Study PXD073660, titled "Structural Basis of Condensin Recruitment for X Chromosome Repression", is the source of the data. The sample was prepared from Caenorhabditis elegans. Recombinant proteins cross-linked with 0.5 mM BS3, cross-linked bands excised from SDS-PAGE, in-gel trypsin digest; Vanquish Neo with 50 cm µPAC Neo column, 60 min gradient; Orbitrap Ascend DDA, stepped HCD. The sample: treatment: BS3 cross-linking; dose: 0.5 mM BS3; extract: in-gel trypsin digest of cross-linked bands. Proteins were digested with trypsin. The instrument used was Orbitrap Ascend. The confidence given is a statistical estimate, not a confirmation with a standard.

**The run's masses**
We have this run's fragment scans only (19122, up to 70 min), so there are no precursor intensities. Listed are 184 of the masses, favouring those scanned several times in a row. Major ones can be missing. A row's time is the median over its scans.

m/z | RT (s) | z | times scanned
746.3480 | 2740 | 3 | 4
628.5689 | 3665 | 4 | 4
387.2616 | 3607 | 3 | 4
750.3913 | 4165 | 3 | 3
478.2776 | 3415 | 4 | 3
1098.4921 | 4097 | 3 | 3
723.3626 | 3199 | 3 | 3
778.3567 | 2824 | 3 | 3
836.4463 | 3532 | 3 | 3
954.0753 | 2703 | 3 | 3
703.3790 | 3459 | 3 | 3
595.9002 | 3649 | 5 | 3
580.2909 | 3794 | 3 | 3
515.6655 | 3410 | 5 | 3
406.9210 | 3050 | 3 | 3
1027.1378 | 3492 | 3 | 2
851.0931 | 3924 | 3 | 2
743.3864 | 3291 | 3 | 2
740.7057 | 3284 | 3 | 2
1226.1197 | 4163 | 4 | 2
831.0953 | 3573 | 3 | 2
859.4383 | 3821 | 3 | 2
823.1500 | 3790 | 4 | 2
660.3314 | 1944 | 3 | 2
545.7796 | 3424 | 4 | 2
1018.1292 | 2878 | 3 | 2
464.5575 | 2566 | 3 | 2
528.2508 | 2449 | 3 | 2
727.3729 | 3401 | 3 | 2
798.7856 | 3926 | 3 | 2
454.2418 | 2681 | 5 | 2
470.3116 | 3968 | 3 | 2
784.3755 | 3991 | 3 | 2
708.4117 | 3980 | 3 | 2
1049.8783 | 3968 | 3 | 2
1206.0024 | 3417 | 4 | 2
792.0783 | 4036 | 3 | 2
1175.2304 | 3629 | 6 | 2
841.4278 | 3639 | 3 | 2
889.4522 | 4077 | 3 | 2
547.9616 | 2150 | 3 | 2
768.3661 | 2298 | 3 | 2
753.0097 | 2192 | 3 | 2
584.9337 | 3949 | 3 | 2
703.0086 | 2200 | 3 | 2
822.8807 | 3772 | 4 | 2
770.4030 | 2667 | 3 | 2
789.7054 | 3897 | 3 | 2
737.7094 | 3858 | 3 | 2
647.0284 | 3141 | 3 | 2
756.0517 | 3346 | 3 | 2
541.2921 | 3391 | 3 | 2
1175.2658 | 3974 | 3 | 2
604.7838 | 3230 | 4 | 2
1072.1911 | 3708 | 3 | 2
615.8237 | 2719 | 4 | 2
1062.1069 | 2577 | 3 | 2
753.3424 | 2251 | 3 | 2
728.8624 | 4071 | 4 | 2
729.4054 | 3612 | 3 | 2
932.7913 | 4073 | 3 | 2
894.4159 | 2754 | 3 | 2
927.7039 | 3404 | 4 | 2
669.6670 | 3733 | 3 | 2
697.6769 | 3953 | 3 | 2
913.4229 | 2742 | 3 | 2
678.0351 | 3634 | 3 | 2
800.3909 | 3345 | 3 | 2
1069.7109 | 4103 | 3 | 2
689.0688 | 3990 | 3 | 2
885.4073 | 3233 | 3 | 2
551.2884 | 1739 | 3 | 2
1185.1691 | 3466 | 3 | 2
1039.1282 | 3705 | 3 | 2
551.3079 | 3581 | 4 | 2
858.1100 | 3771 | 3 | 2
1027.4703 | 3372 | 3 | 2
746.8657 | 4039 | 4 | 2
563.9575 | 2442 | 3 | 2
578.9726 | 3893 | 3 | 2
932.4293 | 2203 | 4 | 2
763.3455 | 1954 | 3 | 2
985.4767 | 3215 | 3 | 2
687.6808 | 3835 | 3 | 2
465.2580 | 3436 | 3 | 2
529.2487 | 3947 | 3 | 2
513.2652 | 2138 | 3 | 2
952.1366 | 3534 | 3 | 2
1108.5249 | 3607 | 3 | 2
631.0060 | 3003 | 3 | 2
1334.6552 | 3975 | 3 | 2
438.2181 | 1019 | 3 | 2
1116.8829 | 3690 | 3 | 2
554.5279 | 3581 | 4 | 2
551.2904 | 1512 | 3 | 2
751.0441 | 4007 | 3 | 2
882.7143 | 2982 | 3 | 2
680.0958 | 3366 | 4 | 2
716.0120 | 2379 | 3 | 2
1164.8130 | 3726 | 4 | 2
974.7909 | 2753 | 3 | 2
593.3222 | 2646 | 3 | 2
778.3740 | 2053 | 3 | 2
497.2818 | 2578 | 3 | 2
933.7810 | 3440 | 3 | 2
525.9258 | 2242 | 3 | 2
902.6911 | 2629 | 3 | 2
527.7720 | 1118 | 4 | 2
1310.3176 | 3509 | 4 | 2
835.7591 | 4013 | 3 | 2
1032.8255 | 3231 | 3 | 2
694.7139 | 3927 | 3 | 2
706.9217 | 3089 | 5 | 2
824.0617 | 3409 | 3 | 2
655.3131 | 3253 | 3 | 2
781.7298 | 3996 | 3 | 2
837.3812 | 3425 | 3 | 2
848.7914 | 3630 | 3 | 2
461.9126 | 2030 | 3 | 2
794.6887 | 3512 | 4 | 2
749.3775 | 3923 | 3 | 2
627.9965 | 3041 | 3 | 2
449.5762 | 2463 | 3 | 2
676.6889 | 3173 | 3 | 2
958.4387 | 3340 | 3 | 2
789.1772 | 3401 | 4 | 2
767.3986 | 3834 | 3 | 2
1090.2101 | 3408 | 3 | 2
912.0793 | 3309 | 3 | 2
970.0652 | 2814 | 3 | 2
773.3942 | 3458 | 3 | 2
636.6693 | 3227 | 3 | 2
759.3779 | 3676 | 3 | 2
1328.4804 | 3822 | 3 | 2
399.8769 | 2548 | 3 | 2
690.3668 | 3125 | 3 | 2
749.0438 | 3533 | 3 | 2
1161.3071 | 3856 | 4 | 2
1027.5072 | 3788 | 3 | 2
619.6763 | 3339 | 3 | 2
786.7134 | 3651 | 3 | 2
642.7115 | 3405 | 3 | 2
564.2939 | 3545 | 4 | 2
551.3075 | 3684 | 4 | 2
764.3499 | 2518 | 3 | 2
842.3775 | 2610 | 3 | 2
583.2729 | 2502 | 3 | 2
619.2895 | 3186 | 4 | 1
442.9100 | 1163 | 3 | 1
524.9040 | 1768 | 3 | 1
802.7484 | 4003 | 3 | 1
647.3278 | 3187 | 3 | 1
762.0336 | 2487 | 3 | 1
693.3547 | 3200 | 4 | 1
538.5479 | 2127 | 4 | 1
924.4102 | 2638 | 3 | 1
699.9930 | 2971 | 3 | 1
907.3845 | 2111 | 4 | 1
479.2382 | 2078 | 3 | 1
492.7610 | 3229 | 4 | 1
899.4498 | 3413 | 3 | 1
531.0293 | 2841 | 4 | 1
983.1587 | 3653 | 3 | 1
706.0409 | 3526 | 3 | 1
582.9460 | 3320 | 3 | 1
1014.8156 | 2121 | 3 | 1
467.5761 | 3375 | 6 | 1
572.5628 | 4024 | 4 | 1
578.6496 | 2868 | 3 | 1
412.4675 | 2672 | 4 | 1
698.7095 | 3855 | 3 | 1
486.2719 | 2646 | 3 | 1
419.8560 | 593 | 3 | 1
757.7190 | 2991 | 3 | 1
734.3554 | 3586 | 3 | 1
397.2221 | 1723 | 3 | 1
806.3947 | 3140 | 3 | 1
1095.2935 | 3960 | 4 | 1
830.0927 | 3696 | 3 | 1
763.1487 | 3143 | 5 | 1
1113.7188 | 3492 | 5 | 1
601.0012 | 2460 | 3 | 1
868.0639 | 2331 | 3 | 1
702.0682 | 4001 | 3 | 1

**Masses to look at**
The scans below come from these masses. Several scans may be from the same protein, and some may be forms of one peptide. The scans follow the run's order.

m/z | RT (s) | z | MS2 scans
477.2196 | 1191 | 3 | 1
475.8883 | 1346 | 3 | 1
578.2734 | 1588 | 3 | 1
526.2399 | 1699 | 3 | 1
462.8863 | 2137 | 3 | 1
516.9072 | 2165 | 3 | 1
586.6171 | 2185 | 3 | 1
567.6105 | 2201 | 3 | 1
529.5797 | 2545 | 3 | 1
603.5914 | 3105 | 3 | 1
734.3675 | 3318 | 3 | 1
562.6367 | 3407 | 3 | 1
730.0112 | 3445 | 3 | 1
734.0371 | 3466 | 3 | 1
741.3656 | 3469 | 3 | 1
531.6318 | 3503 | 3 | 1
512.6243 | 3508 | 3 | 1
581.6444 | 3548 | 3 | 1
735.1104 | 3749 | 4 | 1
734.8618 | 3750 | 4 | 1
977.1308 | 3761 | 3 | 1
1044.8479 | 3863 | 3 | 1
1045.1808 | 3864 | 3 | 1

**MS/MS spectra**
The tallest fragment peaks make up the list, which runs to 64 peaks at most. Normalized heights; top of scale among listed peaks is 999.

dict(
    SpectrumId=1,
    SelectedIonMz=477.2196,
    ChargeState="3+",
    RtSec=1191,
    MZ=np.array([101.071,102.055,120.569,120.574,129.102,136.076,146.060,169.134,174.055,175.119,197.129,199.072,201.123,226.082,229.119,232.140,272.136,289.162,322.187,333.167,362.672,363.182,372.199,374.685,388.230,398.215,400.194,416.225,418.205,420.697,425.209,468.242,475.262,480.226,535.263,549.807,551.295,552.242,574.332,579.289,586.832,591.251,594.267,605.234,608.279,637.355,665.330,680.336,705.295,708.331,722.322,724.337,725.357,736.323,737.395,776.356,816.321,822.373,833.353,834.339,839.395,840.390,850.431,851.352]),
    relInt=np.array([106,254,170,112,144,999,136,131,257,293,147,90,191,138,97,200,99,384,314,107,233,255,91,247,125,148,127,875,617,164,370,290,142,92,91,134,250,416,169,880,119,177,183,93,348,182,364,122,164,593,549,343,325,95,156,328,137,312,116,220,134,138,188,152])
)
Assignments:
- 102.055: imm. E
- 136.076: imm. Y
- 175.119: y(1)
- 272.136: y(2)-NH3
- 289.162: y(2)
- 388.230: a(4)
- 398.215: b(4)-H2O
- 400.194: y(3)-H2O
- 416.225: b(4)
- 418.205: y(3)
- 551.295: a(5)
- 579.289: b(5)
- 591.251: y(4)-NH3
- 608.279: y(4)
- 680.336: a(6)
- 705.295: y(5)-NH3
- 708.331: b(6)
- 722.322: y(5)
- 822.373: b(7)
- 833.353: y(6)-H2O
- 834.339: y(6)-NH3
Candidate: RASTYENW[+3.9949]ENR, 90%
Source protein: Condensin complex subunit 1 (dpy-28, Q9U2M1)

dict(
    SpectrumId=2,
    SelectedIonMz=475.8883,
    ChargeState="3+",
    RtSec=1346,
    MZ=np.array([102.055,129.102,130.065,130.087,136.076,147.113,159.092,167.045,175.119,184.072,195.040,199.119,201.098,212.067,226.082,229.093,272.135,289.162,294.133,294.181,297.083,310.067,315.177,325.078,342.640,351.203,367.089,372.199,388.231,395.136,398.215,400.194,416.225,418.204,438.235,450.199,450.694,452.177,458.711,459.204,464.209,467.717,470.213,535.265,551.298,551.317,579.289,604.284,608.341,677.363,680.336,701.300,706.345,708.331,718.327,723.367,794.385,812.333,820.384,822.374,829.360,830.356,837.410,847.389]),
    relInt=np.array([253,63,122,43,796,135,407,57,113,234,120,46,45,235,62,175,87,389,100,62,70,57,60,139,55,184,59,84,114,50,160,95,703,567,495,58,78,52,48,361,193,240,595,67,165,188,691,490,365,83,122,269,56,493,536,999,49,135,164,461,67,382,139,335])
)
Against scan 1, this peptide measures about 3.99 Da lighter. Shared peaks include that scan's b(4), b(5), b(6), b(7), y(1), y(2) and y(3). Moved by the same mass: that scan's y(4) to 604.284, y(5) to 718.327.
Assignments:
- 102.055: imm. E
- 136.076: imm. Y
- 159.092: imm. W
- 175.119: y(1)
- 272.135: y(2)-NH3
- 289.162: y(2)
- 294.133: y(4)-NH3++
- 315.177: b(3)
- 388.231: a(4)
- 398.215: b(4)-H2O
- 400.194: y(3)-H2O
- 416.225: b(4)
- 418.204: y(3)
- 470.213: parent-NH3+++
- 579.289: b(5)
- 604.284: y(4)
- 680.336: a(6)
- 701.300: y(5)-NH3
- 708.331: b(6)
- 718.327: y(5)
- 822.374: b(7)
- 829.360: y(6)-H2O
Candidate: RASTYENWENR, 99%
Source protein: Condensin complex subunit 1 (dpy-28, Q9U2M1)

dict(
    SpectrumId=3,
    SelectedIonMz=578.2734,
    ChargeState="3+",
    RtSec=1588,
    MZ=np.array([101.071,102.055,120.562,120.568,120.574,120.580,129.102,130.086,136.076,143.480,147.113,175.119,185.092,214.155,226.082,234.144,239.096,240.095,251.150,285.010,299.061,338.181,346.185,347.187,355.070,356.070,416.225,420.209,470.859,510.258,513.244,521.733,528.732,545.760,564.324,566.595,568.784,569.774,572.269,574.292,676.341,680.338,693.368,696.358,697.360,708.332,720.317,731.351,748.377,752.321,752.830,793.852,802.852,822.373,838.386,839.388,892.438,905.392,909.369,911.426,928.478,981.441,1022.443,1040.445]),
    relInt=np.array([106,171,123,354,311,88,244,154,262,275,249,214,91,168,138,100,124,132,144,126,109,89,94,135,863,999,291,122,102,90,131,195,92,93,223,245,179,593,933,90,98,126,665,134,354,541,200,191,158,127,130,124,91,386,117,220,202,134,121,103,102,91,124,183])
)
Relative to scan 2, the neutral mass is about 307.16 Da heavier. Recurring here: that scan's b(4), b(6) and b(7).
Assignments:
- 102.055: imm. E
- 129.102: y(1)-H2O
- 130.086: y(1)-NH3
- 136.076: imm. Y
- 147.113: y(1)
- 338.181: y(5)-H2O++
- 347.187: y(5)++
- 416.225: b(4)
- 513.244: y(7)++
- 564.324: y(4)
- 572.269: parent-H2O+++
- 676.341: y(5)-NH3
- 680.338: a(6)
- 693.368: y(5)
- 708.332: b(6)
- 720.317: b(11)++
- 793.852: b(12)++
- 822.373: b(7)
- 1040.445: b(8)
Candidate: RASTYENW[+31.9898]ENRFK, 90%
Source protein: Condensin complex subunit 1 (dpy-28, Q9U2M1)

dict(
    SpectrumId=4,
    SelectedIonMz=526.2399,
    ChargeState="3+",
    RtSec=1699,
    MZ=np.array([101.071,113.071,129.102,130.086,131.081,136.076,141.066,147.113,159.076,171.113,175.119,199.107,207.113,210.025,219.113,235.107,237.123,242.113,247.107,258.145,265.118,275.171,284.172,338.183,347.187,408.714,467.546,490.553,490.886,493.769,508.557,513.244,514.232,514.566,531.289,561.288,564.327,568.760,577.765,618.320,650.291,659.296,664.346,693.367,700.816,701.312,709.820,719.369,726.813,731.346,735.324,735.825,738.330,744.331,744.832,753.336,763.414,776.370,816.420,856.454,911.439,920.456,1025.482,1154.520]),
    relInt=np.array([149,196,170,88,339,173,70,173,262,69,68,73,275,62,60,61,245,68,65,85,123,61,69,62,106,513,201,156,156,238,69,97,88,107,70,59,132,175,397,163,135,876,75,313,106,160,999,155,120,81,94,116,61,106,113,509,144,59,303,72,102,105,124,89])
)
Relative to scan 3, this peptide measures about 156.10 Da lighter. Recurring here: scan 3's y(1), y(4), y(5), y(5)++ and y(7)++.
Assignments:
- 129.102: y(1)-H2O
- 130.086: y(1)-NH3
- 131.081: a(2)
- 136.076: imm. Y
- 141.066: b(2)-H2O
- 147.113: y(1)
- 159.076: b(2)
- 237.123: int TY-CO
- 242.113: b(3)-H2O
- 247.107: int TY-H2O
- 265.118: int TY
- 338.183: y(5)-H2O++
- 347.187: y(5)++
- 513.244: y(7)++
- 564.327: y(4)
- 568.760: y(8)-H2O++
- 577.765: y(8)++
- 650.291: y(9)-H2O++
- 659.296: y(9)++
- 693.367: y(5)
- 700.816: y(10)-H2O++
- 701.312: y(10)-NH3++
- 709.820: y(10)++
- 744.331: y(11)-H2O++
- 744.832: y(11)-H2O++ M+1
- 753.336: y(11)++
- 911.439: y(6)
- 1025.482: y(7)
- 1154.520: y(8)
Candidate: ASTYENW[+31.9898]ENRFK, 90%
Source protein: Condensin complex subunit 1 (dpy-28, Q9U2M1)

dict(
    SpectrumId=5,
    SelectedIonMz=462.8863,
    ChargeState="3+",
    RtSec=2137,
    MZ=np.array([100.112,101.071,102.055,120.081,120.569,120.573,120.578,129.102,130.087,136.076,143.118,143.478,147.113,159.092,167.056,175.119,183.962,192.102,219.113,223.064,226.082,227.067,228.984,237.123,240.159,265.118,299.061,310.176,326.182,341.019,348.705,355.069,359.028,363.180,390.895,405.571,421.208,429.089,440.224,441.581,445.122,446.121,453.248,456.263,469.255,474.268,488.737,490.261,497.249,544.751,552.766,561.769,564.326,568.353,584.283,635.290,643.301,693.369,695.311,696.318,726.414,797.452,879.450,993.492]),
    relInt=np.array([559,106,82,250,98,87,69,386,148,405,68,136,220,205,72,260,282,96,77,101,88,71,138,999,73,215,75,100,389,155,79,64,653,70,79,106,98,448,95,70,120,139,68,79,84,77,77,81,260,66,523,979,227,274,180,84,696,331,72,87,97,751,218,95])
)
Compared with scan 4, the neutral mass is about 190.06 Da lighter. Recurring here: that scan's y(1), y(4) and y(5).
Assignments:
- 102.055: imm. E
- 120.081: imm. F
- 129.102: y(1)-H2O
- 130.087: y(1)-NH3
- 136.076: imm. Y
- 147.113: y(1)
- 159.092: imm. W
- 237.123: a(2)
- 265.118: b(2)
- 440.224: y(6)++
- 488.737: y(7)-NH3++
- 497.249: y(7)++
- 552.766: y(8)-H2O++
- 561.769: y(8)++
- 564.326: y(4)
- 643.301: y(9)++
- 693.369: y(5)
- 879.450: y(6)
- 993.492: y(7)
Candidate: TYENWENRFK, 99%
Source protein: Condensin complex subunit 1 (dpy-28, Q9U2M1)

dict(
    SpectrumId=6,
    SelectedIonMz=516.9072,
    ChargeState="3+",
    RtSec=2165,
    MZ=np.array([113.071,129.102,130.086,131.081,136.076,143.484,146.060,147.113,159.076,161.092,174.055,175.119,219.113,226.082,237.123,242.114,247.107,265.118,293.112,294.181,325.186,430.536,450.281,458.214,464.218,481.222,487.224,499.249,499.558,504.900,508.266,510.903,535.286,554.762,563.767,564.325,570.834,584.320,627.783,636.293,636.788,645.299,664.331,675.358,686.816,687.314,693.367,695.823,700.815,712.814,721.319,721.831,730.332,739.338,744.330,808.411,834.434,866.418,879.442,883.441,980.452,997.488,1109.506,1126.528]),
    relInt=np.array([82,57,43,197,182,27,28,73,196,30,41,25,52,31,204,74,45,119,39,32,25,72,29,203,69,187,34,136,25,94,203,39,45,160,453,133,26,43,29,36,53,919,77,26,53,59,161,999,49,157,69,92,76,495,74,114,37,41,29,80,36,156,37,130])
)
Against scan 4, this peptide measures about 28.00 Da lighter. Shared peaks include scan 4's b(2), y(1), y(4) and y(5). Shifted by that mass, divided by the ion's charge: that scan's y(6) to 883.441, y(7) to 997.488, y(7)++ to 499.249, y(8) to 1126.528, y(8)++ to 563.767.
Assignments:
- 129.102: y(1)-H2O
- 130.086: y(1)-NH3
- 131.081: a(2)
- 136.076: imm. Y
- 147.113: y(1)
- 159.076: b(2)
- 237.123: int TY-CO
- 242.114: b(3)-H2O
- 247.107: int TY-H2O
- 265.118: int TY
- 293.112: int YE
- 294.181: y(2)
- 430.536: y(9)+++
- 450.281: y(3)
- 464.218: y(10)+++
- 499.249: y(7)++
- 510.903: parent-H2O+++
- 554.762: y(8)-H2O++
- 563.767: y(8)++
- 564.325: y(4)
- 636.293: y(9)-H2O++
- 636.788: y(9)-NH3++
- 645.299: y(9)++
- 675.358: y(5)-H2O
- 686.816: y(10)-H2O++
- 687.314: y(10)-NH3++
- 693.367: y(5)
- 695.823: y(10)++
- 730.332: y(11)-H2O++
- 739.338: y(11)++
- 866.418: y(6)-NH3
- 883.441: y(6)
- 980.452: y(7)-NH3
- 997.488: y(7)
- 1109.506: y(8)-NH3
- 1126.528: y(8)
Candidate: ASTYENW[+3.9949]ENRFK, 90%
Source protein: Condensin complex subunit 1 (dpy-28, Q9U2M1)

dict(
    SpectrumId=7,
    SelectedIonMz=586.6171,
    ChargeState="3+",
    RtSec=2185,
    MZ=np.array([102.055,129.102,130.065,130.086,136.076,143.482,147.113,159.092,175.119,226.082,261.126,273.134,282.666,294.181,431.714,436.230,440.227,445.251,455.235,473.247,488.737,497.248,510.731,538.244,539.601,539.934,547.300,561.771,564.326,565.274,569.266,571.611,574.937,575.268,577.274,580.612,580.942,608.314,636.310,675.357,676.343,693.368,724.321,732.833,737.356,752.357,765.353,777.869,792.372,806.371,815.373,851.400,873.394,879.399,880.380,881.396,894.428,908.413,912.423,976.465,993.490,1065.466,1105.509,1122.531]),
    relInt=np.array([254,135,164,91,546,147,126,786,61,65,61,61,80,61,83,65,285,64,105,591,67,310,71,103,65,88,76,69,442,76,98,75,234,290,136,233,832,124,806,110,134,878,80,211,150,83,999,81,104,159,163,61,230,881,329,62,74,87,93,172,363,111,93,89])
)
Compared with scan 3, the neutral mass is about 25.03 Da heavier. Shared peaks include that scan's y(1), y(4) and y(5). Moved by the same mass, divided by the ion's charge: scan 3's b(8) to 1065.466, b(11)++ to 732.833, b(12)++ to 806.371.
Assignments:
- 102.055: imm. E
- 129.102: y(1)-H2O
- 130.086: y(1)-NH3
- 136.076: imm. Y
- 147.113: y(1)
- 159.092: imm. W
- 282.666: y(4)++
- 294.181: y(2)
- 431.714: y(6)-NH3++
- 440.227: y(6)++
- 445.251: a(4)
- 455.235: b(4)-H2O
- 473.247: b(4)
- 488.737: y(7)-NH3++
- 497.248: y(7)++
- 547.300: y(4)-NH3
- 561.771: y(8)++
- 564.326: y(4)
- 580.612: parent-H2O+++
- 580.942: parent-NH3+++
- 608.314: a(5)
- 636.310: b(5)
- 675.357: y(5)-H2O
- 676.343: y(5)-NH3
- 693.368: y(5)
- 724.321: b(11)-NH3++
- 732.833: b(11)++
- 737.356: a(6)
- 765.353: b(6)
- 806.371: b(12)++
- 851.400: a(7)
- 879.399: b(7)
- 976.465: y(7)-NH3
- 993.490: y(7)
- 1065.466: b(8)
- 1105.509: y(8)-NH3
- 1122.531: y(8)
Candidate: [+57.0215]-RASTYENWENRFK, 65%
Source protein: Condensin complex subunit 1 (dpy-28, Q9U2M1), if the peptide is right

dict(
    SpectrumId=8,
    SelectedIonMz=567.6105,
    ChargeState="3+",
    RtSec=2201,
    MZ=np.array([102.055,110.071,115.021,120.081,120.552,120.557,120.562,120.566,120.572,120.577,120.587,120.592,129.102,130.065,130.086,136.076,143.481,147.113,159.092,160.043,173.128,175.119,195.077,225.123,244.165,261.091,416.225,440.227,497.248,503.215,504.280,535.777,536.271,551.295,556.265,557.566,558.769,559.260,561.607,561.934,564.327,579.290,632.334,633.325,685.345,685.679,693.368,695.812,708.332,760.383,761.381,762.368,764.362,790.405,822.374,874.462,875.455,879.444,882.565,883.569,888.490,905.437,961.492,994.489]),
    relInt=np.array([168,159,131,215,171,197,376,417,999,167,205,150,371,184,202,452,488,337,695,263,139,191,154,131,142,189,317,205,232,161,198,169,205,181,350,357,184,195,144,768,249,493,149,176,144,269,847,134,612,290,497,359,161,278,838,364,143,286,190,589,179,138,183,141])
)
Compared with scan 3, this peptide measures about 31.99 Da lighter. Shared peaks include that scan's b(4), b(6), b(7), y(1), y(4) and y(5). Shifted by that mass, divided by the ion's charge: that scan's y(7)++ to 497.248.
Assignments:
- 102.055: imm. E
- 120.081: imm. F
- 129.102: y(1)-H2O
- 130.086: y(1)-NH3
- 136.076: imm. Y
- 147.113: y(1)
- 159.092: imm. W
- 416.225: b(4)
- 440.227: y(6)++
- 497.248: y(7)++
- 551.295: a(5)
- 561.607: parent-H2O+++
- 561.934: parent-NH3+++
- 564.327: y(4)
- 579.290: b(5)
- 693.368: y(5)
- 695.812: b(11)-NH3++
- 708.332: b(6)
- 822.374: b(7)
- 879.444: y(6)
Candidate: RASTYENWENRFK, 99%
Source protein: Condensin complex subunit 1 (dpy-28, Q9U2M1)

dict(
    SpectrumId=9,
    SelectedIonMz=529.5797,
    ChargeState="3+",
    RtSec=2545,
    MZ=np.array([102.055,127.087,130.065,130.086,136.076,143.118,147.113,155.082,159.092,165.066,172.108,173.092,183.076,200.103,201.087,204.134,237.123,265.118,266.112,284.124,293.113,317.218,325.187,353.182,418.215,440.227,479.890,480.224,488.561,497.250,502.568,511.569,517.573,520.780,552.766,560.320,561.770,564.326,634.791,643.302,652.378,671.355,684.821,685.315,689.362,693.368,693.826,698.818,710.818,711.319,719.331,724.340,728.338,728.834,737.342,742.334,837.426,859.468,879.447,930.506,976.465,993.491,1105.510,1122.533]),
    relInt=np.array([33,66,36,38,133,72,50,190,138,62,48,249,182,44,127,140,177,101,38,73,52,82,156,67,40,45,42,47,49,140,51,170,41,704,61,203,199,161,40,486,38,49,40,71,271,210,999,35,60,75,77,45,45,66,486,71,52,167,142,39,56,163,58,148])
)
Relative to scan 4, this peptide measures about 10.02 Da heavier. Recurring here: that scan's y(1), y(4) and y(5).
Assignments:
- 102.055: imm. E
- 130.086: y(1)-NH3
- 136.076: imm. Y
- 147.113: y(1)
- 159.092: imm. W
- 173.092: a(2)
- 183.076: b(2)-H2O
- 201.087: b(2)
- 237.123: int TY-CO
- 265.118: int TY
- 284.124: b(3)-H2O
- 293.113: int YE
- 440.227: y(6)++
- 497.250: y(7)++
- 552.766: y(8)-H2O++
- 561.770: y(8)++
- 564.326: y(4)
- 634.791: y(9)-NH3++
- 643.302: y(9)++
- 684.821: y(10)-H2O++
- 685.315: y(10)-NH3++
- 693.368: y(5)
- 693.826: y(10)++
- 728.338: y(11)-H2O++
- 728.834: y(11)-NH3++
- 737.342: y(11)++
- 879.447: y(6)
- 976.465: y(7)-NH3
- 993.491: y(7)
- 1105.510: y(8)-NH3
- 1122.533: y(8)
Candidate: [+42.0106]-ASTYENWENRFK, 85%
Source protein: Condensin complex subunit 1 (dpy-28, Q9U2M1)

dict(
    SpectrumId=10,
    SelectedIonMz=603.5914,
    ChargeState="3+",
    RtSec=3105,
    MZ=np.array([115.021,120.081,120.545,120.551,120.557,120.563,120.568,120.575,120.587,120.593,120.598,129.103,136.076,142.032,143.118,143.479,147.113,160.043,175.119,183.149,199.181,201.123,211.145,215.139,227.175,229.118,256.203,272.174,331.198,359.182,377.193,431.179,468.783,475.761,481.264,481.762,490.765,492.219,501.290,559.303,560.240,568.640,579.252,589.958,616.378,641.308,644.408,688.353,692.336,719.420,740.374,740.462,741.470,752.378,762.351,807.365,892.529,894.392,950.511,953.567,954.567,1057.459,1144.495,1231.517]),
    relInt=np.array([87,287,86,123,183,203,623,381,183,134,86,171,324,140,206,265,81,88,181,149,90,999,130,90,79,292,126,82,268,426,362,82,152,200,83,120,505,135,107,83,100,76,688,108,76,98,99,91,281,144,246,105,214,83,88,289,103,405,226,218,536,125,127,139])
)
Assignments:
- 120.081: imm. F
- 136.076: imm. Y
- 175.119: y(1)
- 201.123: a(2)
- 229.118: b(2)
- 359.182: y(2)-H2O
- 377.193: y(2)
- 431.179: b(4)
- 492.219: y(3)
- 560.240: b(5)-H2O
- 579.252: y(4)
- 692.336: y(5)
- 807.365: y(6)
- 894.392: y(7)
- 1057.459: y(8)
- 1144.495: y(9)
- 1231.517: y(10)
Candidate: DIDSFSSYSDISDW[+15.9949]R, 90%
Source protein: Condensin complex subunit 1 (dpy-28, Q9U2M1)

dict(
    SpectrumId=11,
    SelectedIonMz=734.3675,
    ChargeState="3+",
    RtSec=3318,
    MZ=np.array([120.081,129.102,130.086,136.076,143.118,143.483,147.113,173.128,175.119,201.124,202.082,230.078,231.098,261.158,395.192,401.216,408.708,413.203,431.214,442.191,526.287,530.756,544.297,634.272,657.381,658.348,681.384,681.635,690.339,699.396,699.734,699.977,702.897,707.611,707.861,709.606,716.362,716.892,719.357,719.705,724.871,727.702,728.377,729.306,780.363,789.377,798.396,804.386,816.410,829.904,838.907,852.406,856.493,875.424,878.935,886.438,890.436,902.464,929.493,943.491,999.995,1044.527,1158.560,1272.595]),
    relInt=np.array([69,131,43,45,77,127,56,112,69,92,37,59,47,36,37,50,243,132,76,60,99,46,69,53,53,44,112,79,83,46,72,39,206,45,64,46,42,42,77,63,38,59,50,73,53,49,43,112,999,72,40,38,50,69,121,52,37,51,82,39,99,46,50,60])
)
Assignments:
- 129.102: y(1)-H2O
- 130.086: y(1)-NH3
- 147.113: y(1)
- 173.128: a(2)
- 201.124: b(2)
- 202.082: int DN-CO
- 230.078: int DN
- 231.098: int TE
- 408.708: y(7)++
- 413.203: b(4)-H2O
- 431.214: b(4)
- 442.191: int PSEQ
- 526.287: b(5)-H2O
- 544.297: b(5)
- 657.381: b(6)
- 719.357: y(6)
- 798.396: y(7)-H2O
- 816.410: y(7)
- 929.493: y(8)
- 1044.527: y(9)
- 1158.560: y(10)
- 1272.595: b(12)
Candidate: SITEIIAEADNN[+0.9840]IPSEQIDK, 85%; else SITEIIAEADN[+0.9840]NIPSEQIDK, 15%
Source protein: Condensin complex subunit 1 (dpy-28, Q9U2M1)

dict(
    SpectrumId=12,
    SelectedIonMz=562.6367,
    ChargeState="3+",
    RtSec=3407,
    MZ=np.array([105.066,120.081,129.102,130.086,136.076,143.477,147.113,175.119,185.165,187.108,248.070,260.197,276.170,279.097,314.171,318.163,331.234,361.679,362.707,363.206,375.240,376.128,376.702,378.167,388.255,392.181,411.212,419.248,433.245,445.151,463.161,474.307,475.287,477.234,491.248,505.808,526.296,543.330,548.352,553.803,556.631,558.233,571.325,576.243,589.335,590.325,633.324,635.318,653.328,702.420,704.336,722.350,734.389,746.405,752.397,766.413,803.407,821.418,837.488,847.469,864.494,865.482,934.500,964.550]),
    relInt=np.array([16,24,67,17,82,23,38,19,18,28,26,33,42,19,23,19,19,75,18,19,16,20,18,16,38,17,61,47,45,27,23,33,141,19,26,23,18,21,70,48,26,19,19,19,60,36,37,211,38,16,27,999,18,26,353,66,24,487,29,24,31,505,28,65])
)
Assignments:
- 120.081: imm. F
- 129.102: y(1)-H2O
- 130.086: y(1)-NH3
- 136.076: imm. Y
- 147.113: y(1)
- 187.108: int VS
- 248.070: int SC[+57.0215]
- 260.197: y(2)
- 276.170: b(2)
- 279.097: int DY
- 314.171: int VVD
- 318.163: y(6)++
- 331.234: y(3)
- 361.679: y(7)++
- 375.240: b(3)
- 376.128: int C[+57.0215]SGA
- 376.702: b(6)++
- 378.167: int VDY
- 388.255: y(4)
- 392.181: int DYL
- 411.212: y(8)++
- 433.245: b(7)++
- 474.307: b(4)
- 475.287: y(5)
- 477.234: int VVDY
- 491.248: int VDYL
- 526.296: b(9)++
- 556.631: parent-H2O+++
- 571.325: b(5)-H2O
- 589.335: b(5)
- 635.318: y(6)
- 704.336: y(7)-H2O
- 722.350: y(7)
- 734.389: b(6)-H2O
- 752.397: b(6)
- 803.407: y(8)-H2O
- 821.418: y(8)
- 837.488: a(7)
- 847.469: b(7)-H2O
- 865.482: b(7)
- 934.500: y(9)
- 964.550: b(8)
Candidate: FKVVDYLVSC[+57.0215]SGALK, 99%
Source protein: Condensin complex subunit 1 (dpy-28, Q9U2M1)

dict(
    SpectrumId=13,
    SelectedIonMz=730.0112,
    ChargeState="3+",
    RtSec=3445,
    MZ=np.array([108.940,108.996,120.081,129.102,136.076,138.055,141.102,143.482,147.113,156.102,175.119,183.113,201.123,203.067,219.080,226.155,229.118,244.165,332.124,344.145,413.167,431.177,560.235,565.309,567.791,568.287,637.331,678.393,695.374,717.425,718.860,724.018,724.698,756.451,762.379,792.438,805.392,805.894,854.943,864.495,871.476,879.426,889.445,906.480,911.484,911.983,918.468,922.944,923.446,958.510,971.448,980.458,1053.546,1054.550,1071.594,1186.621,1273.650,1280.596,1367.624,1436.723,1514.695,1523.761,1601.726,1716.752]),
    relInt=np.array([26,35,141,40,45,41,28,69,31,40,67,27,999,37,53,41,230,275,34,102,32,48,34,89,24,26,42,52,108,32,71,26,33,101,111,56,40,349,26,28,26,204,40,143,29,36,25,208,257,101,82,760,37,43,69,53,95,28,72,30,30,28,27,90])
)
Relative to scan 10, this peptide measures about 379.26 Da heavier. Recurring here: scan 10's b(2) and b(4). Shifted by that mass: that scan's y(2) to 756.451 (y(6) here), y(3) to 871.476 (y(7) here), y(4) to 958.510 (y(8) here), y(5) to 1071.594 (y(9) here), y(6) to 1186.621 (y(10) here).
Assignments:
- 120.081: imm. F
- 129.102: y(1)-H2O
- 136.076: imm. Y
- 147.113: y(1)
- 201.123: a(2)
- 203.067: int DS
- 226.155: y(2)-H2O
- 229.118: b(2)
- 244.165: y(2)
- 344.145: b(3)
- 413.167: b(4)-H2O
- 431.177: b(4)
- 560.235: b(5)-H2O
- 637.331: y(11)++
- 718.860: y(12)++
- 756.451: y(6)
- 762.379: y(13)++
- 805.894: y(14)++
- 871.476: y(7)
- 879.426: y(15)++
- 922.944: y(16)++
- 923.446: y(16)++ M+1
- 958.510: y(8)
- 971.448: y(17)-H2O++
- 980.458: y(17)++
- 1071.594: y(9)
- 1186.621: y(10)
- 1273.650: y(11)
- 1436.723: y(12)
- 1523.761: y(13)
Candidate: DIDSFSSYSDISDWRGIPK, 99%
Source protein: Condensin complex subunit 1 (dpy-28, Q9U2M1)

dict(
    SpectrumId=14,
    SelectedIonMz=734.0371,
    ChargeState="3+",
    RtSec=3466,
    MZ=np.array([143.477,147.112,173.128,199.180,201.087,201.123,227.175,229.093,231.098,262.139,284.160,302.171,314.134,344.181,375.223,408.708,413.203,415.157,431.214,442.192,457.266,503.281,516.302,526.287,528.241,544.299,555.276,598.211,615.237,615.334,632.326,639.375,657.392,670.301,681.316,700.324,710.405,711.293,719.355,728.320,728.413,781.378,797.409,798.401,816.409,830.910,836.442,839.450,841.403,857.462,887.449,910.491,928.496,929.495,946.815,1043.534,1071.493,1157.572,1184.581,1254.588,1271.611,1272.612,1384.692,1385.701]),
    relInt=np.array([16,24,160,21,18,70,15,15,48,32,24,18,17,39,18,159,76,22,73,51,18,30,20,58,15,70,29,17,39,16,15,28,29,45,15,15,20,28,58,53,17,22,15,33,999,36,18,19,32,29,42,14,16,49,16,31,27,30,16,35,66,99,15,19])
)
Against scan 11, this peptide measures about 0.99 Da lighter. Recurring here: that scan's b(2), b(4), b(5), y(1), y(6), y(7), y(7)++ and y(8). Shifted by that mass: scan 11's b(12) to 1271.611.
Assignments:
- 147.112: y(1)
- 173.128: a(2)
- 199.180: int II-CO
- 201.087: int AE
- 201.123: b(2)
- 227.175: int II
- 229.093: int NN
- 231.098: int TE
- 262.139: y(2)
- 284.160: b(3)-H2O
- 302.171: b(3)
- 314.134: int PSE
- 344.181: int ITE
- 375.223: y(3)
- 408.708: y(7)++
- 413.203: b(4)-H2O
- 415.157: int ADNN
- 431.214: b(4)
- 442.192: int PSEQ
- 457.266: int ITEI
- 503.281: y(4)
- 516.302: a(5)
- 526.287: b(5)-H2O
- 544.299: b(5)
- 555.276: int PSEQI
- 632.326: y(5)
- 639.375: b(6)-H2O
- 670.301: int PSEQID
- 710.405: b(7)-H2O
- 719.355: y(6)
- 728.413: b(7)
- 798.401: y(7)-H2O
- 816.409: y(7)
- 839.450: b(8)-H2O
- 857.462: b(8)
- 910.491: b(9)-H2O
- 928.496: b(9)
- 929.495: y(8)
- 1043.534: b(10)
- 1157.572: b(11)
- 1254.588: b(12)-NH3
- 1271.611: b(12)
- 1272.612: y(11)
- 1384.692: b(13)
- 1385.701: b(13) M+1
Candidate: SITEIIAEADNNIPSEQIDK, 99%
Source protein: Condensin complex subunit 1 (dpy-28, Q9U2M1)

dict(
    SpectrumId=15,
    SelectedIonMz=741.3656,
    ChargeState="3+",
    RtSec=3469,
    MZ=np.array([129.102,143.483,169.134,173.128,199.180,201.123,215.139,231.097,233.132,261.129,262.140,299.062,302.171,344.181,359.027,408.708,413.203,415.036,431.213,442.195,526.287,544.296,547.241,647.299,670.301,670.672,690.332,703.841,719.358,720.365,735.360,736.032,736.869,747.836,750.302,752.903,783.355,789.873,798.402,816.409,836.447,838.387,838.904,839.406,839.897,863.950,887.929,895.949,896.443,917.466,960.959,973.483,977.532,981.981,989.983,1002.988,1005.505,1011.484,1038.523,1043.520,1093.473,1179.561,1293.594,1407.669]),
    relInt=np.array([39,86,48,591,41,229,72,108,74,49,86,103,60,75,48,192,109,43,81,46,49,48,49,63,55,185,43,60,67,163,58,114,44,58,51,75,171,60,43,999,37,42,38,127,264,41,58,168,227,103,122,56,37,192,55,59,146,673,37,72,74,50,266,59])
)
Assignments: nothing assigned
Candidate: no confident match

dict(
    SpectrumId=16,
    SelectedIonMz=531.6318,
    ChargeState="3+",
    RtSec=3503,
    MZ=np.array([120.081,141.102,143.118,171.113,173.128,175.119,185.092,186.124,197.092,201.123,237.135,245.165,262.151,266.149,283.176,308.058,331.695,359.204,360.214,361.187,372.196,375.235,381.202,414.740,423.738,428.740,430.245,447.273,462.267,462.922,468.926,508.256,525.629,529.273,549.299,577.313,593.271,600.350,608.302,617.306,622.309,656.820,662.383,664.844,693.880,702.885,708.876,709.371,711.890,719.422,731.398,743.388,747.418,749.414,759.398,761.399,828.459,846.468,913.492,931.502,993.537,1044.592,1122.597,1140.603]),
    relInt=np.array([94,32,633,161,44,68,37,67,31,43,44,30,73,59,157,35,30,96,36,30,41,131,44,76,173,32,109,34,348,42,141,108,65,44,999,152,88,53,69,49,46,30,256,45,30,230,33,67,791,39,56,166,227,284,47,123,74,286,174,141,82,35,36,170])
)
Assignments:
- 120.081: imm. F
- 143.118: a(2)
- 171.113: b(2)
- 173.128: int SL-CO
- 175.119: y(1)
- 185.092: int PS
- 201.123: int SL
- 262.151: y(2)
- 266.149: y(5)-H2O++
- 283.176: int PK[+57.0215]
- 331.695: y(6)++
- 375.235: y(3)
- 423.738: y(8)++
- 430.245: int PK[+57.0215]F
- 462.267: y(4)
- 525.629: parent-H2O+++
- 549.299: y(5)
- 577.313: int PK[+57.0215]FF
- 600.350: b(5)
- 662.383: y(6)
- 702.885: y(12)-H2O++
- 711.890: y(12)++
- 719.422: a(6)
- 731.398: y(7)-H2O
- 747.418: b(6)
- 749.414: y(7)
- 761.399: int PK[+57.0215]FFPS
- 828.459: y(8)-H2O
- 846.468: y(8)
- 913.492: b(8)-H2O
- 931.502: b(8)
- 993.537: y(9)
- 1044.592: b(9)
- 1122.597: y(10)-H2O
- 1140.603: y(10)
Candidate: GIPK[+57.0215]FFPSLSSLSR, 75%
Source protein: Condensin complex subunit 1 (dpy-28, Q9U2M1), if the peptide is right

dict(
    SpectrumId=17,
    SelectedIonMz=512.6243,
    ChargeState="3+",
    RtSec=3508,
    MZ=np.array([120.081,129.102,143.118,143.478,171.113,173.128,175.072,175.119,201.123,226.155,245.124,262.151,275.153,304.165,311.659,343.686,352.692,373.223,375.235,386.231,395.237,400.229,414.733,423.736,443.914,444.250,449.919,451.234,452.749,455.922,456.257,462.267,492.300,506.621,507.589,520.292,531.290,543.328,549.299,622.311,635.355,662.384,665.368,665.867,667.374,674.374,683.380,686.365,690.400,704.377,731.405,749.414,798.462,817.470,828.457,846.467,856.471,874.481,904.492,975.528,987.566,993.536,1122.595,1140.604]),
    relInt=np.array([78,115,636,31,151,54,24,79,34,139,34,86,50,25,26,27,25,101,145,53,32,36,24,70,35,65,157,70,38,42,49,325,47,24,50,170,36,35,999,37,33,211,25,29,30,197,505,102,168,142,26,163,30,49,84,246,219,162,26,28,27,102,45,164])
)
Assignments:
- 120.081: imm. F
- 143.118: a(2)
- 171.113: b(2)
- 173.128: int SL-CO
- 175.072: int SS
- 175.119: y(1)
- 201.123: int SL
- 226.155: int PK
- 245.124: y(2)-NH3
- 262.151: y(2)
- 275.153: y(5)++
- 373.223: int PKF
- 375.235: y(3)
- 414.733: y(8)-H2O++
- 423.736: y(8)++
- 455.922: y(12)+++
- 456.257: y(12)+++ M+1
- 462.267: y(4)
- 506.621: parent-H2O+++
- 520.292: int PKFF
- 531.290: y(5)-H2O
- 543.328: b(5)
- 549.299: y(5)
- 662.384: y(6)
- 674.374: y(12)-H2O++
- 683.380: y(12)++
- 690.400: b(6)
- 704.377: int PKFFPS
- 731.405: y(7)-H2O
- 749.414: y(7)
- 828.457: y(8)-H2O
- 846.467: y(8)
- 856.471: b(8)-H2O
- 874.481: b(8)
- 975.528: y(9)-H2O
- 987.566: b(9)
- 993.536: y(9)
- 1122.595: y(10)-H2O
- 1140.604: y(10)
Candidate: GIPKFFPSLSSLSR, 99%
Source protein: Condensin complex subunit 1 (dpy-28, Q9U2M1)

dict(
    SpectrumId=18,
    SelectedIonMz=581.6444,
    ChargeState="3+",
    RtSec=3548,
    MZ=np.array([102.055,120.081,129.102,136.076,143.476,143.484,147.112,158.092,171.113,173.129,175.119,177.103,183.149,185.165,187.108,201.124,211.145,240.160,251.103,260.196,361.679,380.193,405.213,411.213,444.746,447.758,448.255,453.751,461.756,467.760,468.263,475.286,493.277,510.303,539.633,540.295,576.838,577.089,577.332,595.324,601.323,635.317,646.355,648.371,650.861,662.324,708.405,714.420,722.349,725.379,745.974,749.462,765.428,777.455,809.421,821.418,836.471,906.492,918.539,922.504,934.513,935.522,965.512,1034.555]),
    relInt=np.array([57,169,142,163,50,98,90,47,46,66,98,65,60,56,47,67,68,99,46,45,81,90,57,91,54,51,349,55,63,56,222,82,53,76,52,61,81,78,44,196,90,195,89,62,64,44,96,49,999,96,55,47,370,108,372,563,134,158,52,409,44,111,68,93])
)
Assignments:
- 120.081: imm. F
- 129.102: y(1)-H2O
- 136.076: imm. Y
- 147.112: y(1)
- 158.092: b(2)-H2O++
- 187.108: int VS
- 260.196: y(2)
- 361.679: y(7)++
- 405.213: b(6)++
- 411.213: y(8)++
- 461.756: b(7)++
- 467.760: y(9)++
- 475.286: y(5)
- 635.317: y(6)
- 646.355: b(5)
- 722.349: y(7)
- 809.421: b(6)
- 821.418: y(8)
- 922.504: b(7)
Candidate: FK[+57.0215]VVDYLVSC[+57.0215]SGALK, 45%; else FKVVD[+57.0215]YLVSC[+57.0215]SGALK, 15%; else [+57.0215]-FKVVDYLVSC[+57.0215]SGALK, 10%
Source protein: Condensin complex subunit 1 (dpy-28, Q9U2M1), if the peptide is right

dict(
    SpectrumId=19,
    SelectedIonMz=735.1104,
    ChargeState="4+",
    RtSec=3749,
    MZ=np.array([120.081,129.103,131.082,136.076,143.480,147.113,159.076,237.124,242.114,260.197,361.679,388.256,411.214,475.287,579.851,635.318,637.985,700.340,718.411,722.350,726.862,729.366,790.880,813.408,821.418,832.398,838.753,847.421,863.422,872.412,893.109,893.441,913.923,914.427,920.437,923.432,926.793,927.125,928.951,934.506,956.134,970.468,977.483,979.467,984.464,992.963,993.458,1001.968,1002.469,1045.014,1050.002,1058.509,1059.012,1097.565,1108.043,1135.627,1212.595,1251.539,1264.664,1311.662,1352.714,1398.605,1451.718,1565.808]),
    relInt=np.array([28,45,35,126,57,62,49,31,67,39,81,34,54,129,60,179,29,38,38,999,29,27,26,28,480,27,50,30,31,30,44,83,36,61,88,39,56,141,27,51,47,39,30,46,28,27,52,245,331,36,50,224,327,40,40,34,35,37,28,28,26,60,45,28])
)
Assignments:
- 120.081: imm. F
- 129.103: y(1)-H2O
- 131.082: a(2)
- 136.076: imm. Y
- 147.113: y(1)
- 159.076: b(2)
- 242.114: b(3)-H2O
- 260.197: y(2)
- 361.679: y(7)++
- 388.256: y(4)
- 411.214: y(8)++
- 475.287: y(5)
- 635.318: y(6)
- 722.350: y(7)
- 821.418: y(8)
- 838.753: y(21)+++
- 893.109: y(22)+++
- 893.441: y(22)+++ M+1
- 920.437: b(15)++
- 926.793: y(23)+++
- 927.125: y(23)+++ M+1
- 934.506: y(9)
- 992.963: b(16)-H2O++
- 993.458: b(16)-NH3++
- 1001.968: b(16)++
- 1002.469: b(16)++ M+1
- 1050.002: b(17)-NH3++
- 1058.509: b(17)++
- 1059.012: b(17)++ M+1
- 1097.565: y(10)
- 1108.043: b(18)++
- 1212.595: y(11)
- 1251.539: b(10)
- 1311.662: y(12)
- 1398.605: b(11)
Candidate: ASTYENWENRFKVVDYLVSC[+57.0215]SGALK with an M+1 precursor, 99%
Source protein: Condensin complex subunit 1 (dpy-28, Q9U2M1)

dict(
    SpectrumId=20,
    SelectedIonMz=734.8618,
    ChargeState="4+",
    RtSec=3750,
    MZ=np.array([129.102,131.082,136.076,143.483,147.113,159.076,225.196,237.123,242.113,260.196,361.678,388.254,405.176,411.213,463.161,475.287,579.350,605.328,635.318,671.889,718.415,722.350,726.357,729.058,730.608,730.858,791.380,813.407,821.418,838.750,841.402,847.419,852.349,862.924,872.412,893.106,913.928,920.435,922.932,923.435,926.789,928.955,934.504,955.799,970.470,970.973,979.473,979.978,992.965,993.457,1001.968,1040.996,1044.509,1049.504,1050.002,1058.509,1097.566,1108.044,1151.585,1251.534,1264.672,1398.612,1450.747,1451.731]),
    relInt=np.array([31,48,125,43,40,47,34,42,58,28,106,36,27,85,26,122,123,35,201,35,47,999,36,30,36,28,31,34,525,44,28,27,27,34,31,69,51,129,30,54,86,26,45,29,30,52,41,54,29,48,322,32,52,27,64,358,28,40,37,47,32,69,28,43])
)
Relative to scan 12, the neutral mass is about 1250.53 Da heavier. Recurring here: that scan's y(4), y(5), y(6), y(7), y(7)++, y(8), y(8)++ and y(9). Shifted by that mass, divided by the ion's charge: scan 12's b(6)++ to 1001.968 (b(16)++ here), b(7)++ to 1058.509 (b(17)++ here).
Assignments:
- 129.102: y(1)-H2O
- 131.082: a(2)
- 136.076: imm. Y
- 147.113: y(1)
- 159.076: b(2)
- 242.113: b(3)-H2O
- 260.196: y(2)
- 361.678: y(7)++
- 388.254: y(4)
- 405.176: b(4)-H2O
- 411.213: y(8)++
- 475.287: y(5)
- 635.318: y(6)
- 722.350: y(7)
- 730.608: parent-NH3++++
- 730.858: parent-NH3++++ M+1
- 821.418: y(8)
- 838.750: y(21)+++
- 852.349: b(7)
- 862.924: b(14)++
- 893.106: y(22)+++
- 920.435: b(15)++
- 926.789: y(23)+++
- 934.504: y(9)
- 955.799: y(24)+++
- 979.473: parent+++
- 992.965: b(16)-H2O++
- 993.457: b(16)-NH3++
- 1001.968: b(16)++
- 1049.504: b(17)-H2O++
- 1050.002: b(17)-NH3++
- 1058.509: b(17)++
- 1097.566: y(10)
- 1108.044: b(18)++
- 1251.534: b(10)
- 1398.612: b(11)
Candidate: ASTYENWENRFKVVDYLVSC[+57.0215]SGALK, 99%
Source protein: Condensin complex subunit 1 (dpy-28, Q9U2M1)

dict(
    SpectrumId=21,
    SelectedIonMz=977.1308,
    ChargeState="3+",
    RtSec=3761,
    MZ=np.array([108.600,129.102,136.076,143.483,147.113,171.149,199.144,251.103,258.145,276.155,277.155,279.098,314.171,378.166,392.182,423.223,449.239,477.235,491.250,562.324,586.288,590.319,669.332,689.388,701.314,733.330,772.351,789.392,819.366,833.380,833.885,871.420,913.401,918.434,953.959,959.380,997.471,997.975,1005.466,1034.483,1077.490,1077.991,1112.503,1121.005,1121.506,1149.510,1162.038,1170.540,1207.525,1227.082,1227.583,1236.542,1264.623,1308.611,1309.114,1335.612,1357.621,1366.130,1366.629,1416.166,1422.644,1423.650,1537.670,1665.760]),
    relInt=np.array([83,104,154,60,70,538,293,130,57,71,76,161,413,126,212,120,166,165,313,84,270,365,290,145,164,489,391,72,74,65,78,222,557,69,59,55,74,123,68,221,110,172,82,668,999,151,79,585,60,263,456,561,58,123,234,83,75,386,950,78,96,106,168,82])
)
Assignments:
- 129.102: y(1)-H2O
- 136.076: imm. Y
- 147.113: y(1)
- 171.149: a(2)
- 199.144: b(2)
- 251.103: int DY-CO
- 258.145: y(2)-H2O
- 276.155: y(2)
- 277.155: int YL
- 279.098: int DY
- 314.171: b(3)
- 378.166: y(6)-NH3++
- 392.182: int DYL
- 423.223: y(3)
- 449.239: a(4)
- 477.235: b(4)
- 491.250: int VDYL
- 562.324: a(5)
- 586.288: y(4)
- 590.319: b(5)
- 689.388: b(6)
- 701.314: y(5)
- 772.351: y(6)
- 833.380: y(14)++
- 833.885: y(14)++ M+1
- 871.420: y(7)
- 918.434: b(8)-H2O
- 953.959: y(17)++
- 997.471: y(18)++
- 997.975: y(18)++ M+1
- 1005.466: b(9)-H2O
- 1034.483: y(8)
- 1077.490: y(19)++
- 1077.991: y(19)++ M+1
- 1121.005: y(20)++
- 1121.506: y(20)++ M+1
- 1149.510: y(9)
- 1170.540: y(21)++
- 1227.082: y(22)++
- 1227.583: y(22)++ M+1
- 1236.542: y(10)
- 1264.623: b(12)
- 1308.611: y(23)++
- 1309.114: y(23)++ M+1
- 1335.612: y(11)
- 1357.621: y(24)-NH3++
- 1366.130: y(24)++
- 1366.629: y(24)++ M+1
- 1422.644: y(12)
- 1423.650: y(12) M+1
- 1537.670: y(13)
- 1665.760: y(14)
Candidate: VVDYLVSC[+57.0215]SGALKDSVSDYVADYFEK, 99%
Source protein: Condensin complex subunit 1 (dpy-28, Q9U2M1)

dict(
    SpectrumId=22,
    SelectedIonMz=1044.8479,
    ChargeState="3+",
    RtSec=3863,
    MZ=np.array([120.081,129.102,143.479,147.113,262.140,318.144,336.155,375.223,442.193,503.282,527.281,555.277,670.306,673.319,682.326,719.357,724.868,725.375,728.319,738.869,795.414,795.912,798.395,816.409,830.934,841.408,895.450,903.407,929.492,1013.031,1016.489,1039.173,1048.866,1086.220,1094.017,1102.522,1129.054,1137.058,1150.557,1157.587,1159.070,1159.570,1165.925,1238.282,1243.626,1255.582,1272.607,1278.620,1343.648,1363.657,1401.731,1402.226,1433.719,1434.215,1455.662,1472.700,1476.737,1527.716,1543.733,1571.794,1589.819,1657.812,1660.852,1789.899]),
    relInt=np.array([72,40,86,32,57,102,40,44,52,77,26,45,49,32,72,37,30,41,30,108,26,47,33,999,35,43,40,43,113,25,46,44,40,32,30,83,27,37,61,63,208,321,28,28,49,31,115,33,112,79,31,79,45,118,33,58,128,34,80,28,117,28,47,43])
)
Compared with scan 14, the neutral mass is about 932.43 Da heavier. Shared peaks include scan 14's y(1), y(2), y(3), y(4), y(6), y(7), y(8) and y(11). Moved by the same mass: that scan's b(4) to 1363.657 (b(13) here), b(5) to 1476.737 (b(14) here), b(7) to 1660.852 (b(16) here), b(8) to 1789.899 (b(17) here).
Assignments:
- 120.081: imm. F
- 129.102: y(1)-H2O
- 147.113: y(1)
- 262.140: y(2)
- 375.223: y(3)
- 442.193: int PSEQ
- 503.282: y(4)
- 555.277: int PSEQI
- 670.306: int PSEQID
- 673.319: b(13)-H2O++
- 682.326: b(13)++
- 719.357: y(6)
- 738.869: b(14)++
- 795.414: b(15)++
- 795.912: b(15)++ M+1
- 798.395: y(7)-H2O
- 816.409: y(7)
- 830.934: b(16)++
- 895.450: b(17)++
- 929.492: y(8)
- 1039.173: parent-NH3+++
- 1094.017: b(21)-NH3++
- 1102.522: b(21)++
- 1150.557: b(22)-NH3++
- 1157.587: y(10)
- 1159.070: b(22)++
- 1159.570: b(22)++ M+1
- 1255.582: y(11)-NH3
- 1272.607: y(11)
- 1343.648: y(12)
- 1363.657: b(13)
- 1455.662: y(13)-NH3
- 1472.700: y(13)
- 1476.737: b(14)
- 1543.733: y(14)
- 1571.794: b(15)-H2O
- 1589.819: b(15)
- 1660.852: b(16)
- 1789.899: b(17)
Candidate: NNDGLSGFKSITEIIAEADNNIPSEQIDK, 99%
Source protein: Condensin complex subunit 1 (dpy-28, Q9U2M1)

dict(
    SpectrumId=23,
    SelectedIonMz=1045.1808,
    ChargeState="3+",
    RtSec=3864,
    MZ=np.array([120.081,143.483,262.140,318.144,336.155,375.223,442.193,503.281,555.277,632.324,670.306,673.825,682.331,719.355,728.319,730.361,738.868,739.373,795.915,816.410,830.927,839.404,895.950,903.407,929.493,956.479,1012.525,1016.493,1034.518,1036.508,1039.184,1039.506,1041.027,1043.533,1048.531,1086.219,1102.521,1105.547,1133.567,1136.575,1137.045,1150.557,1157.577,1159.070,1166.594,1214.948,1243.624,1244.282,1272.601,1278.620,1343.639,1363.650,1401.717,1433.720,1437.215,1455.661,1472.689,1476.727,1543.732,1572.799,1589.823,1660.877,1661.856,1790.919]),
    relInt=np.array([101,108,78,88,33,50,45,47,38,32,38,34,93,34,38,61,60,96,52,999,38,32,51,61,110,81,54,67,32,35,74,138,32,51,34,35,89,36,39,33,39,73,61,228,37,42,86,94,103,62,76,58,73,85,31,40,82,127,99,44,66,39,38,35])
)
Assignments:
- 120.081: imm. F
- 262.140: y(2)
- 375.223: y(3)
- 442.193: int PSEQ
- 503.281: y(4)
- 555.277: int PSEQI
- 632.324: y(5)
- 670.306: int PSEQID
- 673.825: b(13)-NH3++
- 682.331: b(13)++
- 719.355: y(6)
- 730.361: b(14)-NH3++
- 738.868: b(14)++
- 739.373: b(14)++ M+1
- 816.410: y(7)
- 830.927: b(16)++
- 929.493: y(8)
- 1036.508: b(20)-H2O++
- 1039.184: parent-NH3+++
- 1043.533: y(9)
- 1048.531: y(19)-NH3++
- 1102.521: b(21)++
- 1133.567: b(11)
- 1150.557: b(22)-NH3++
- 1157.577: y(10)
- 1159.070: b(22)++
- 1272.601: y(11)
- 1343.639: y(12)
- 1363.650: b(13)
- 1455.661: y(13)-NH3
- 1472.689: y(13)
- 1476.727: b(14)
- 1543.732: y(14)
- 1572.799: b(15)-NH3
- 1589.823: b(15)
- 1660.877: b(16)
Candidate: NNDGLSGFKSITEIIAEADNNIPSEQIDK with an M+1 precursor, 99%
Source protein: Condensin complex subunit 1 (dpy-28, Q9U2M1)

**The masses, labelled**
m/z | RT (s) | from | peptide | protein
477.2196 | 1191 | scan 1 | RASTYENW[+3.9949]ENR | dpy-28
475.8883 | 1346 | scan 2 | RASTYENWENR | dpy-28
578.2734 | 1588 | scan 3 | RASTYENW[+31.9898]ENRFK | dpy-28
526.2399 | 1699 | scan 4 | ASTYENW[+31.9898]ENRFK | dpy-28
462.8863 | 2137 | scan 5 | TYENWENRFK | dpy-28
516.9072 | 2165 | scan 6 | ASTYENW[+3.9949]ENRFK | dpy-28
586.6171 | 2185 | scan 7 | [+57.0215]-RASTYENWENRFK (uncertain) | dpy-28, if the peptide is right
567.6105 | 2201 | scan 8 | RASTYENWENRFK | dpy-28
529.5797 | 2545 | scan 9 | [+42.0106]-ASTYENWENRFK | dpy-28
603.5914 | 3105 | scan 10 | DIDSFSSYSDISDW[+15.9949]R | dpy-28
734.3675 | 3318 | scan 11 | SITEIIAEADNN[+0.9840]IPSEQIDK (site uncertain) | dpy-28
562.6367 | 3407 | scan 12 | FKVVDYLVSC[+57.0215]SGALK | dpy-28
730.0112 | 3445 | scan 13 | DIDSFSSYSDISDWRGIPK | dpy-28
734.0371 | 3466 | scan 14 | SITEIIAEADNNIPSEQIDK | dpy-28
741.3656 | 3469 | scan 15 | unlabelled | -
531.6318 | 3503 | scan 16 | GIPK[+57.0215]FFPSLSSLSR (uncertain) | dpy-28, if the peptide is right
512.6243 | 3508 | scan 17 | GIPKFFPSLSSLSR | dpy-28
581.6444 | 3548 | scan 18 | FK[+57.0215]VVDYLVSC[+57.0215]SGALK (only a guess) | dpy-28, if the peptide is right
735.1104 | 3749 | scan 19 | ASTYENWENRFKVVDYLVSC[+57.0215]SGALK with an M+1 precursor | dpy-28
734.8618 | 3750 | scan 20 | ASTYENWENRFKVVDYLVSC[+57.0215]SGALK | dpy-28
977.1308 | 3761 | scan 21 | VVDYLVSC[+57.0215]SGALKDSVSDYVADYFEK | dpy-28
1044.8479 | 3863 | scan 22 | NNDGLSGFKSITEIIAEADNNIPSEQIDK | dpy-28
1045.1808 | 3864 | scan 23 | NNDGLSGFKSITEIIAEADNNIPSEQIDK with an M+1 precursor | dpy-28

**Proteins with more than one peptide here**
- Scans 1, 2, 3, 4, 5, 6, 8, 9, 10, 11, 12, 13, 14, 17, 19, 20, 21, 22 and 23: 12 peptides of Condensin complex subunit 1 (dpy-28, Q9U2M1). These scans cover residues 38-134 of its 1499 residues. Scans 7, 16 and 18 may belong here too.